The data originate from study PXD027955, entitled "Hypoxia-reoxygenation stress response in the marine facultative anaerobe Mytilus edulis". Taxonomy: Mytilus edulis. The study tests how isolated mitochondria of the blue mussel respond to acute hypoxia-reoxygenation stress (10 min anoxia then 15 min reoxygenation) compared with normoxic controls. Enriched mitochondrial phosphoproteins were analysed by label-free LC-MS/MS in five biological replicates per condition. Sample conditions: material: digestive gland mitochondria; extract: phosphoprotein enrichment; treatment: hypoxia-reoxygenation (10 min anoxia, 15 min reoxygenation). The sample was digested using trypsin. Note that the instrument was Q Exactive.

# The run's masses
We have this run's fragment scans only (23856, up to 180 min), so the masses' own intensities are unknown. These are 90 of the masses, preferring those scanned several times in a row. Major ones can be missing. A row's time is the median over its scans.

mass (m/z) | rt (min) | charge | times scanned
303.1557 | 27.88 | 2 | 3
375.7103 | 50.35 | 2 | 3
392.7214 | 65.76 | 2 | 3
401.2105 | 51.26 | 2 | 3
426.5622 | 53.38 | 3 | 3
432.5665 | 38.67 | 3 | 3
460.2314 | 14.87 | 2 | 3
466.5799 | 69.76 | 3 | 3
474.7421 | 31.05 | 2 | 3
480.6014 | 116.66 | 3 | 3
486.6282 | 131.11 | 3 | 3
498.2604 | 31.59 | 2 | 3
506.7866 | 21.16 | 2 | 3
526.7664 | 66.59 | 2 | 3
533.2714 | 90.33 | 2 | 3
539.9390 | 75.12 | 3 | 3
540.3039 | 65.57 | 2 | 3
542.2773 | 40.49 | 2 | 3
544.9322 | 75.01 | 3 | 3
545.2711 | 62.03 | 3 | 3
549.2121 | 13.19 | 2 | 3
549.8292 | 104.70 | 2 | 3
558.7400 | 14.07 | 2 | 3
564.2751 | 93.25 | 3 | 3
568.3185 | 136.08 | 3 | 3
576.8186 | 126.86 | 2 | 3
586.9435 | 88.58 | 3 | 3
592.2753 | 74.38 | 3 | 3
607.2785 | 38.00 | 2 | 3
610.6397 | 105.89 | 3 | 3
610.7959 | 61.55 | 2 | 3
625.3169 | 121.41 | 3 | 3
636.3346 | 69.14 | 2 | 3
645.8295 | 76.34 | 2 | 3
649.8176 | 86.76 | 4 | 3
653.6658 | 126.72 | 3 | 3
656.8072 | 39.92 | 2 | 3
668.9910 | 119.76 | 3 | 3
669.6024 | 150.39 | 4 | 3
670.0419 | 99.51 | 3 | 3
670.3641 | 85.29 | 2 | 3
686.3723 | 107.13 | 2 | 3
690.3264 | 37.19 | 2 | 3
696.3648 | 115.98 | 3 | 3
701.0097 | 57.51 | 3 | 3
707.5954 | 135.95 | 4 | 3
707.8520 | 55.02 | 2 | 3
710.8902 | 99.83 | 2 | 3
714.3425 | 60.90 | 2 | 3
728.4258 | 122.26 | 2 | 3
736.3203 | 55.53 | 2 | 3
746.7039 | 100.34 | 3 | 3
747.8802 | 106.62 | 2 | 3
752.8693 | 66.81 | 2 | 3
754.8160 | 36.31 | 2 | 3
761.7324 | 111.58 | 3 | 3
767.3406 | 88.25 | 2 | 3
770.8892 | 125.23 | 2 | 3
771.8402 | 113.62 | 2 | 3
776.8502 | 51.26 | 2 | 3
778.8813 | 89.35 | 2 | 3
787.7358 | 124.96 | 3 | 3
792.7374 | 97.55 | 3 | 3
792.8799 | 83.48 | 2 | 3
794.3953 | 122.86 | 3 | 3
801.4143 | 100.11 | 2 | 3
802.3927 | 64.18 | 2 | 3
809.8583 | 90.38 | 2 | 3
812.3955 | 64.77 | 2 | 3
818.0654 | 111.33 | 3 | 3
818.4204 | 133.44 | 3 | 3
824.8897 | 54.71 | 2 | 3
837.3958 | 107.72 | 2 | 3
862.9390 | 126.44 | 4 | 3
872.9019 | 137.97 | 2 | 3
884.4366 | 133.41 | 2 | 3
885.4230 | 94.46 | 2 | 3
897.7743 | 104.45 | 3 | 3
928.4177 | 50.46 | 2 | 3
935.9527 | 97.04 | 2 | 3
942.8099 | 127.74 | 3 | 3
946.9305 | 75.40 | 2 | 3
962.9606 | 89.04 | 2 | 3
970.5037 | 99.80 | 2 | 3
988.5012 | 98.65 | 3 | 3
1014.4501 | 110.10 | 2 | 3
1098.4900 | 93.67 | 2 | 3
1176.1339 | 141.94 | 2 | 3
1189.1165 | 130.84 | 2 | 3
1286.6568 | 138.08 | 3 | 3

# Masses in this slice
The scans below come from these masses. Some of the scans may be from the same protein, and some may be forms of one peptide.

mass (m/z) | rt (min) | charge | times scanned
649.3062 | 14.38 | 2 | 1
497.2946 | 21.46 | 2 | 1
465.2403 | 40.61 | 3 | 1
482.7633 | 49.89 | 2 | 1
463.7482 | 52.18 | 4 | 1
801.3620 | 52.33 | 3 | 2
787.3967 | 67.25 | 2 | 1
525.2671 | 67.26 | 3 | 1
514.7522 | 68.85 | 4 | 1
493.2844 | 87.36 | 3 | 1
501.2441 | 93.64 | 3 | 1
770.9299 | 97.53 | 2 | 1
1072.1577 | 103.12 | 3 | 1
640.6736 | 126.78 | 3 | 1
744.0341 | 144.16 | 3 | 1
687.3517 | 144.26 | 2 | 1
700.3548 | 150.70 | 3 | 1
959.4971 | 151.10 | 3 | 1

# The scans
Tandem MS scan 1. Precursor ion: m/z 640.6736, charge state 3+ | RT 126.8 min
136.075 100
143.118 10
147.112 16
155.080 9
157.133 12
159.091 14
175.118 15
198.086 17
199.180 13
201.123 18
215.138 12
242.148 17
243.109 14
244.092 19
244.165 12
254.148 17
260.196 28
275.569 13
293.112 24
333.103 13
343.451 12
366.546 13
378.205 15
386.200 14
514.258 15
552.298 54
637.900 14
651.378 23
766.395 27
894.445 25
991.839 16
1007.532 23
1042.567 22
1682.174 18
Candidates:
  TGLNQLQSALQDVYEIK [almost certain, 98%]
Fragment matches: imm. Y = 136.075; y4 = 552.298; y2 = 260.196; y6 = 766.395; y7 = 894.445; internal YE = 293.112; y8 = 1007.532; y5 = 651.378; internal QD = 244.092; b3-H2O = 254.148; internal QL = 242.148; y1 = 147.112; b5 = 514.258; b4 = 386.200; internal NQ = 243.109; a3 = 244.165

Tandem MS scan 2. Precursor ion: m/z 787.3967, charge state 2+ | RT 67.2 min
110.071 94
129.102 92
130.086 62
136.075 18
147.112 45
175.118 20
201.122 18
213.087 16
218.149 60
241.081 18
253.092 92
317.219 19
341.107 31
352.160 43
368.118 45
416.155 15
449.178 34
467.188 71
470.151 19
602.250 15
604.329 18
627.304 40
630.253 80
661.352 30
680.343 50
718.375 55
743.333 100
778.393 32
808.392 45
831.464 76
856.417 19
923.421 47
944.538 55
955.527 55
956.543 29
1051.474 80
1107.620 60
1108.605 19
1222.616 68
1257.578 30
Candidates:
  VDHDYILNSAEVAK [almost certain, 99%]
Fragment matches: b6 = 743.333; imm. H = 110.071; y1-H2O = 129.102; internal DH = 253.092; b5 = 630.253; y8 = 831.464; b4 = 467.188; y11 = 1222.616; y1-NH3 = 130.086; y2 = 218.149; y7 = 718.375; y9 = 944.538; y12^2 = 680.343; y1 = 147.112; internal DHD = 368.118; b3 = 352.160; b4-H2O = 449.178; precursor-H2O^2 = 778.393; b11 = 1257.578; y3 = 317.219; b7 = 856.417; y6 = 604.329; y2-NH3 = 201.122; imm. Y = 136.075; internal HDY = 416.155

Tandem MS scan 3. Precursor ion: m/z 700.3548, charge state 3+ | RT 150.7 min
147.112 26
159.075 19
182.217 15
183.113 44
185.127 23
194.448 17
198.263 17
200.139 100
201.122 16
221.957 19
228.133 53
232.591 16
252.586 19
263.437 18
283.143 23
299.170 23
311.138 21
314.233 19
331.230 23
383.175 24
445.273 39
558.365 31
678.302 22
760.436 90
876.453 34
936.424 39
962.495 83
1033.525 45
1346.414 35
Candidates:
  NLTGADFYALASDAMLNALK [highly likely, 90%]
Fragment matches: a2 = 200.139; y7 = 760.436; y9 = 962.495; b2 = 228.133; y10 = 1033.525; b9-NH3 = 936.424; y4 = 445.273; y5 = 558.365; y1 = 147.112; internal FY-CO = 283.143; internal AL = 185.127; internal LNA = 299.170; y3 = 331.230; internal FY = 311.138; internal TG = 159.075

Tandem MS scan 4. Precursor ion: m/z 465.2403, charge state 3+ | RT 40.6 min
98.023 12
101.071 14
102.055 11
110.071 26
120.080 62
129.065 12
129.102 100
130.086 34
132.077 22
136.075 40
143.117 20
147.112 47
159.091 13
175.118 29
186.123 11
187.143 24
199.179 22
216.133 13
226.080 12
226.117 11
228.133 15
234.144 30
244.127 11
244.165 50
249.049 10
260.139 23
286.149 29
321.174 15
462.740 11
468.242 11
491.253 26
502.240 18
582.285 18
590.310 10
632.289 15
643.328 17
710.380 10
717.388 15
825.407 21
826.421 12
Candidates:
  NQGLGVDKNFSSK [almost certain, 99%]
Fragment matches: y1-H2O = 129.102; imm. F = 120.080; y1 = 147.112; y1-NH3 = 130.086; y2 = 234.144; y9^2 = 491.253; y7 = 825.407; y5 = 582.285; internal GLG = 228.133; y3 = 321.174; imm. Q = 101.071; y2-H2O = 216.133; b2-NH3 = 226.080; y4 = 468.242; y8^2 = 462.740; y6 = 710.380

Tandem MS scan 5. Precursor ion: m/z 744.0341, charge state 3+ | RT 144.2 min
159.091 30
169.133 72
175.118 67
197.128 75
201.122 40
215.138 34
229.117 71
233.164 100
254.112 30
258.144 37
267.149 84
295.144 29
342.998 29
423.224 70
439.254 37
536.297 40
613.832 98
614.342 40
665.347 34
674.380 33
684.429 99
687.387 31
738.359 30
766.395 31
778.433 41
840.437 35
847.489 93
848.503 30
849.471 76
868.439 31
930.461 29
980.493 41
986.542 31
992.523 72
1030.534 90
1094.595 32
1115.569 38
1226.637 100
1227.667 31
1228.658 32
Candidates:
  QAATGSDIEEIEHAIELFEK [highly likely, 90%]
Fragment matches: y7 = 849.471; y3 = 423.224; y6 = 778.433; y17^2 = 980.493; y9 = 1115.569; y2-H2O = 258.144; y5 = 665.347; y10 = 1228.658; y8 = 986.542; b3-NH3 = 254.112; precursor-NH3^3 = 738.359

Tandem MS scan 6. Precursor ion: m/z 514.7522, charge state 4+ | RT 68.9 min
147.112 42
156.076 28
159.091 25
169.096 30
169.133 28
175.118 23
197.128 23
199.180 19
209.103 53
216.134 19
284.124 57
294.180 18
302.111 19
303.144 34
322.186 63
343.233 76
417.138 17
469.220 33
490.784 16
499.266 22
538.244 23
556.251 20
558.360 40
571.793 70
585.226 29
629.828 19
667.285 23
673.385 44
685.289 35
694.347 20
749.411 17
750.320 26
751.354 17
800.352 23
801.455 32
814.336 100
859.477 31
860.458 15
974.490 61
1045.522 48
Candidates: unknown

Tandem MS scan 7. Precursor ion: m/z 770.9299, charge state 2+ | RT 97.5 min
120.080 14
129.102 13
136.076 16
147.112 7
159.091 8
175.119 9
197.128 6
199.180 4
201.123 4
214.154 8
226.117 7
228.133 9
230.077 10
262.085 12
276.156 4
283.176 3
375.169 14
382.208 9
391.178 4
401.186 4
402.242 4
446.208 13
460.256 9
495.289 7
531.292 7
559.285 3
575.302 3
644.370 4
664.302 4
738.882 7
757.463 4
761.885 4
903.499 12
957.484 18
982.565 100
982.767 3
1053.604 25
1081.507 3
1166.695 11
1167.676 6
Candidates:
  IGGM[Oxidation]LAPQILELNR [almost certain, 99%]
Fragment matches: y8 = 982.565; y9 = 1053.604; b4 = 375.169; internal GGM[Oxidation] = 262.085; y10 = 1166.695; y1 = 175.119; b3 = 228.133; b6-CH4SO = 495.289; internal PQ = 226.117; y4 = 531.292; y6 = 757.463; y5 = 644.370; y3 = 402.242; b6 = 559.285

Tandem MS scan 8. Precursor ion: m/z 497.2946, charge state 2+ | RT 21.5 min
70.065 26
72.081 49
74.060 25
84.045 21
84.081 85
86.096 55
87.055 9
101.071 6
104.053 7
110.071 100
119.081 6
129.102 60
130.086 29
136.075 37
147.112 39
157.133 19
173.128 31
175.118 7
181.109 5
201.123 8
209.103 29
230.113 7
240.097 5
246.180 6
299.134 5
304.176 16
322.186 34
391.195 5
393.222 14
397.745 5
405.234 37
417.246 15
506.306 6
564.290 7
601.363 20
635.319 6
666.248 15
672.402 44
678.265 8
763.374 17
Candidates:
  AIHALAGNVK [almost certain, 99%]
Fragment matches: imm. H = 110.071; imm. K-NH3 = 84.081; y1-H2O = 129.102; imm. L/I = 86.096; imm. V = 72.081; y7 = 672.402; y1 = 147.112; y8^2 = 405.234; b3 = 322.186; y1-NH3 = 130.086; internal HA = 209.103; y6 = 601.363; a2 = 157.133; b3-H2O = 304.176; y4 = 417.246; b4 = 393.222; imm. N = 87.055; y2 = 246.180; b5 = 506.306; internal HA-CO = 181.109

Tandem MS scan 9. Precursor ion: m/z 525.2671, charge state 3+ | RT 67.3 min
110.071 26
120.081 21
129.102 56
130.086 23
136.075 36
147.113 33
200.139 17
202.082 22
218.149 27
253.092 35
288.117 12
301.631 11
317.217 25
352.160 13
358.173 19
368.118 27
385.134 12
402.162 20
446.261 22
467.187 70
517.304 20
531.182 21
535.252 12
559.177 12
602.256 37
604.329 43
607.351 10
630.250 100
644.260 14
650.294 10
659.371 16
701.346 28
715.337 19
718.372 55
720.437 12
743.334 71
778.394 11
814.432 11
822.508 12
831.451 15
The same neutral mass as scan 2, in a different charge state and at about the same time. The peaks in common include scan 2's b5, b6, y1, y2, y3, y6, y7 and y8.
Candidates:
  VDHDYILNSAEVAK [almost certain, 99%]
Fragment matches: b5 = 630.250; b6 = 743.334; b4 = 467.187; y1-H2O = 129.102; y7 = 718.372; y6 = 604.329; a5 = 602.256; imm. Y = 136.075; internal DH = 253.092; y1 = 147.113; y7-NH3 = 701.346; internal DHD = 368.118; y2 = 218.149; imm. H = 110.071; y3 = 317.217; y1-NH3 = 130.086; internal NS = 202.082; y4 = 446.261; internal DHDY = 531.182; internal NSAE = 402.162; a6 = 715.337; y2-H2O = 200.139; y8 = 831.451; b3 = 352.160; internal SAE = 288.117; y8-NH3 = 814.432

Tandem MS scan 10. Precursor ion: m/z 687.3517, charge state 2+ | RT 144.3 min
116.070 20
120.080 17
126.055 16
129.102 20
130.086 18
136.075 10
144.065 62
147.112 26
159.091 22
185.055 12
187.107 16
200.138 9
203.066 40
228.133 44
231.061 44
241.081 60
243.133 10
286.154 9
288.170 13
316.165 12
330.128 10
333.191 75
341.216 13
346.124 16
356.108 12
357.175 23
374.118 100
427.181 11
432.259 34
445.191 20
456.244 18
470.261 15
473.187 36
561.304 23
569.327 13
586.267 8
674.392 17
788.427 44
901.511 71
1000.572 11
Candidates:
  [Acetyl]-TDDVLNLEVWK [almost certain, 99%]
Fragment matches: b3 = 374.118; y2 = 333.191; y7 = 901.511; b1 = 144.065; b2-H2O = 241.081; y6 = 788.427; internal DD = 231.061; internal LN = 228.133; internal DD-CO = 203.066; b4 = 473.187; y3 = 432.259; y1 = 147.112; internal NLE = 357.175; y4 = 561.304; imm. W = 159.091; y1-H2O = 129.102; a1 = 116.070; a4 = 445.191; y1-NH3 = 130.086; internal NLEV = 456.244; a3 = 346.124; internal LNLE = 470.261; internal LNL = 341.216; y2-NH3 = 316.165; b3-H2O = 356.108; y8 = 1000.572; internal LE = 243.133; internal DDV = 330.128; internal LN-CO = 200.138; internal VW = 286.154; b5 = 586.267

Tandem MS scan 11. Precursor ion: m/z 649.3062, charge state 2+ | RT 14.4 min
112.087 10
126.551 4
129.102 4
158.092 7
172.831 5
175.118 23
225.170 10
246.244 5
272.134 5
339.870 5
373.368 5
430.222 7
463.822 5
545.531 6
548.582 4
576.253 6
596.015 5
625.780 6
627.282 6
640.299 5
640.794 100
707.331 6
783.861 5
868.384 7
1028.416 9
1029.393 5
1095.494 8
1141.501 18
Candidates:
  RLC[Carbamidomethyl]YNTNSNR [almost certain, 99%]
Fragment matches: precursor-NH3^2 = 640.794; y1 = 175.118; y9 = 1141.501; imm. R-NH3 = 112.087; y8 = 1028.416; y7 = 868.384; y1-NH3 = 158.092; b3 = 430.222; b4-NH3 = 576.253; b5 = 707.331; precursor-H2O^2 = 640.299; y2-NH3 = 272.134

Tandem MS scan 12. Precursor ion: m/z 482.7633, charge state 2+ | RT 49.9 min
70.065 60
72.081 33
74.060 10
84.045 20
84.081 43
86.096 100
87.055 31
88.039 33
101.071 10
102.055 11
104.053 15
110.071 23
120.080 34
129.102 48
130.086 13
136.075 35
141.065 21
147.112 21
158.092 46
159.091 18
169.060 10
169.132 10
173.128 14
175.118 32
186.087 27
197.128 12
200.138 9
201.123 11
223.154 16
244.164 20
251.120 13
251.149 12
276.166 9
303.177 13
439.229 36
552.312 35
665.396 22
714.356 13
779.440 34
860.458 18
Candidates:
  NANLLYTR [almost certain, 99%]
Fragment matches: imm. L/I = 86.096; a2 = 158.092; y3 = 439.229; y4 = 552.312; imm. Y = 136.075; y6 = 779.440; y1 = 175.118; a1 = 87.055; b2 = 186.087; y5 = 665.396; imm. T = 74.060; b2-NH3 = 169.060; y2 = 276.166

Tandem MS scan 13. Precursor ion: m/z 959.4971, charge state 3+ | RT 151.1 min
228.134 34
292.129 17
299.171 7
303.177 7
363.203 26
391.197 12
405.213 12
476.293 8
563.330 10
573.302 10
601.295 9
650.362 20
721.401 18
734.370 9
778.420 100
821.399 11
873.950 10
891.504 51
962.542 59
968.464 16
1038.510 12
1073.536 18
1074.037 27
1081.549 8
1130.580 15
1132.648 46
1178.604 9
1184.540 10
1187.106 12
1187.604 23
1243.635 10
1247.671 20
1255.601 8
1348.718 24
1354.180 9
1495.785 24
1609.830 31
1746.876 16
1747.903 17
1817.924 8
Candidates:
  VAGYLNLAADAAHNFTDGLAIGASFLAGR [almost certain, 99%]
Fragment matches: y8 = 778.420; y10 = 962.542; y9 = 891.504; y12 = 1132.648; b3 = 228.134; y16 = 1609.830; y22^2 iso1 = 1074.037; a4 = 363.203; y15 = 1495.785; y14 = 1348.718; y24^2 iso1 = 1187.604; y6 = 650.362; y13 = 1247.671; y22^2 = 1073.536; y7 = 721.401; internal AGY = 292.129; y17 = 1746.876; b12 = 1130.580; y24^2 = 1187.106; b4 = 391.197; internal AGYL = 405.213; y17^2 = 873.950; y5 = 563.330; y25^2 = 1243.635; b6-NH3 = 601.295; y18 = 1817.924; y3 = 303.177; internal NLA = 299.171
Apparently also in the isolation window: SDVPVC[Carbamidomethyl]FLNALNETSFLFSSGNEISK [z=3] - y7 = 734.370; y8 = 821.399; y9 = 968.464; y10 = 1081.549

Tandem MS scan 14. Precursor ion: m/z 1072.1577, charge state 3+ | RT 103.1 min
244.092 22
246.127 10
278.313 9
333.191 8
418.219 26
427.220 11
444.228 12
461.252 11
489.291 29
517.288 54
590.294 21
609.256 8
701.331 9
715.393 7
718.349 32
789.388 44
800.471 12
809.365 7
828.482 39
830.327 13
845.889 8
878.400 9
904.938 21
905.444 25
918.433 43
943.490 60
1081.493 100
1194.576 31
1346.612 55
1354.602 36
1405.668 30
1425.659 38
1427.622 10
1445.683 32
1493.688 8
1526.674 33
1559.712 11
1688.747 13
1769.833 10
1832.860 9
Candidates:
  FNRVPTIDQC[Carbamidomethyl]DVNETAC[Carbamidomethyl]IYEAQEQWK [almost certain, 99%]
Fragment matches: y8 = 1081.493; b8 = 943.490; b11 = 1346.612; b4 = 517.288; y6 = 789.388; y7 = 918.433; b7 = 828.482; y11 = 1425.659; y10 = 1354.602; y12 = 1526.674; y5 = 718.349; b12 = 1445.683; y9 = 1194.576; a4 = 489.291; b3 = 418.219; internal DQ = 244.092; y4 = 590.294; b14 = 1688.747; y3-NH3 = 444.228; a7 = 800.471; y3 = 461.252; b13 = 1559.712; internal PTID = 427.220; y5-NH3 = 701.331; y2 = 333.191; b6 = 715.393

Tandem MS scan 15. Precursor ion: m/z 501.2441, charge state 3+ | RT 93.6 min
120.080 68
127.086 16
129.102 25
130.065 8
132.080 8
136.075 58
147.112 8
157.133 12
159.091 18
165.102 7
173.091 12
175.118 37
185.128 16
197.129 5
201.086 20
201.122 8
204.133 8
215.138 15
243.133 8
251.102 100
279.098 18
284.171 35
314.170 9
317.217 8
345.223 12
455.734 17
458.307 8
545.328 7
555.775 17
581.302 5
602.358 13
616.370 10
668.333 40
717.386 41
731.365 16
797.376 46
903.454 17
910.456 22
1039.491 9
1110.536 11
Candidates:
  DYIAEIESYKDR [almost certain, 99%]
Fragment matches: a2 = 251.102; imm. Y = 136.075; y6 = 797.376; y5 = 668.333; y1 = 175.118; y7 = 910.456; internal AE = 201.086; b2 = 279.098; y9^2 = 555.775; y7^2 = 455.734; internal IA = 185.128; internal EI-CO = 215.138; internal AE-CO = 173.091; internal IA-CO = 157.133; y9 = 1110.536; y8 = 1039.491; internal IAE = 314.170; internal EI = 243.133; y4 = 581.302

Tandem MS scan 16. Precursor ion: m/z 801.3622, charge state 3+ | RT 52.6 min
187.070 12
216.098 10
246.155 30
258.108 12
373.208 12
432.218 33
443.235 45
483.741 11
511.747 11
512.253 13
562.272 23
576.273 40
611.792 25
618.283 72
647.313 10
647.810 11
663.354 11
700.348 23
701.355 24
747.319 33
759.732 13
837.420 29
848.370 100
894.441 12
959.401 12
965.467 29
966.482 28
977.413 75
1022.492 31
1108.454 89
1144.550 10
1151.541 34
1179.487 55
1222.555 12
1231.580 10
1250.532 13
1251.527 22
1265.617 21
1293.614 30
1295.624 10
Candidates: unassigned

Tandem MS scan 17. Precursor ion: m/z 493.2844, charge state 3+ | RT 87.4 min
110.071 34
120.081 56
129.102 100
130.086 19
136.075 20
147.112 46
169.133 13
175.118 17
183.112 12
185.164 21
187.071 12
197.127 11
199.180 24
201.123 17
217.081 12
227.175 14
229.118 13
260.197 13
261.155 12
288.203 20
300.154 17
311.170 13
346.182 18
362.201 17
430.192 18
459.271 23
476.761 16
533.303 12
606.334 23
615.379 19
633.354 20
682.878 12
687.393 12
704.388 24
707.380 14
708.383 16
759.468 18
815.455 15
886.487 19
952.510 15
Candidates:
  IDALLHQIELGQK [almost certain, 99%]
Fragment matches: y1-H2O = 129.102; y1 = 147.112; imm. H = 110.071; y1-NH3 = 130.086; a2 = 201.123; b3 = 300.154; y8^2 = 476.761; y8 = 952.510; y7 = 815.455; b2 = 229.118; y6 = 687.393; y9^2 = 533.303; y12^2 = 682.878

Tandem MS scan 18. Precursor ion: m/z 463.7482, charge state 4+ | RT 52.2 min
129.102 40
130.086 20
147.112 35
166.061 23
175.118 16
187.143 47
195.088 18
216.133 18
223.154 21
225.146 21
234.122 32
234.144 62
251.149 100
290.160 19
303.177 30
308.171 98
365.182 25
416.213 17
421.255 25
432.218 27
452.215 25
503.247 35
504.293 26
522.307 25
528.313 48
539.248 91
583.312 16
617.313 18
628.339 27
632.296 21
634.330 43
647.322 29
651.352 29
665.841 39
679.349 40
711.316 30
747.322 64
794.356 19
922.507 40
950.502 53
Candidates:
  LHGLTPARPQELSSMSK [almost certain, 99%]
Fragment matches: b2 = 251.149; b3 = 308.171; y5 = 539.248; y2 = 234.144; y1-H2O = 129.102; internal PARPQE = 679.349; y12^2 = 665.841; y1 = 147.112; b5-H2O = 504.293; y4 = 452.215; b4 = 421.255; b5 = 522.307; y3 = 365.182; a2 = 223.154; y1-NH3 = 130.086; b3-H2O = 290.160; internal HG = 195.088; y11^2 = 617.313; y2-H2O = 216.133

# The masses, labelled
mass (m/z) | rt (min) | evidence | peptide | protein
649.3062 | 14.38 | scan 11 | RLC[Carbamidomethyl]YNTNSNR | Large ribosomal subunit protein eL34 (A0A8S3V270)
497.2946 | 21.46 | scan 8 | AIHALAGNVK | Protein HTATIP2 (A0A8S3UWW6)
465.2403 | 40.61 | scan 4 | NQGLGVDKNFSSK | MTX (A0A8S3RNG1)
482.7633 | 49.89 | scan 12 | NANLLYTR | Protein HTATIP2 (A0A8S3UWW6)
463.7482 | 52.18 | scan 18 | LHGLTPARPQELSSMSK | Large ribosomal subunit protein eL34 (A0A8S3V270)
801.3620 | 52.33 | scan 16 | unlabelled | -
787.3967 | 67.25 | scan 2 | VDHDYILNSAEVAK | Protein HTATIP2 (A0A8S3UWW6)
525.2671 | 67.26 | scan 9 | VDHDYILNSAEVAK | Protein HTATIP2 (A0A8S3UWW6)
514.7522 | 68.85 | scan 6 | unlabelled | -
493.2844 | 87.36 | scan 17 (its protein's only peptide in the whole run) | IDALLHQIELGQK | PITRM1 (A0A8S3QKX2) (rests on one peptide)
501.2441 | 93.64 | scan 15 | DYIAEIESYKDR | EXOC3 (A0A8S3UBG7)
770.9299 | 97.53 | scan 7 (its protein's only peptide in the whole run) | IGGM[Oxidation]LAPQILELNR | SLC22A4_5 (A0A8S3UDB3) (rests on one peptide)
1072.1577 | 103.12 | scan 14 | FNRVPTIDQC[Carbamidomethyl]DVNETAC[Carbamidomethyl]IYEAQEQWK | NADH dehydrogenase [ubiquinone] 1 beta subcomplex subunit 10 (A0A8S3SAQ3)
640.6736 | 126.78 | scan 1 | TGLNQLQSALQDVYEIK | EXOC3 (A0A8S3UBG7)
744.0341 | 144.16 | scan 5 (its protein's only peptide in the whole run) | QAATGSDIEEIEHAIELFEK | Uncharacterized protein (A0A8S3UBM1) (rests on one peptide)
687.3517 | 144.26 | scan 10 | [Acetyl]-TDDVLNLEVWK | MTX (A0A8S3RNG1)
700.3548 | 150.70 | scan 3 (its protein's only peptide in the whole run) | NLTGADFYALASDAMLNALK | PEX6 (A0A8S3T2F9) (rests on one peptide)
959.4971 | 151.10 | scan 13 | VAGYLNLAADAAHNFTDGLAIGASFLAGR | SLC39A7 (A0A8S3R576)

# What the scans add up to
- Scans 1 and 15: 2 peptides of EXOC3 (MEDL_55763, A0A8S3UBG7). These scans cover residues 68-84 and 469-480 of its 745 residues.
- Scans 2, 8, 9 and 12: 3 peptides of Protein HTATIP2 (MEDL_58837, A0A8S3UWW6). These scans cover residues 151-164, 182-189 and 273-282 of its 298 residues.
- Scans 4 and 10: 2 peptides of MTX (MEDL_23871, A0A8S3RNG1). These scans cover residues 2-12 and 80-92 of its 286 residues.
- Scans 11 and 18: 2 peptides of Large ribosomal subunit protein eL34 (MEDL_63093, A0A8S3V270). These scans cover residues 96-105 and 137-153 of its 202 residues.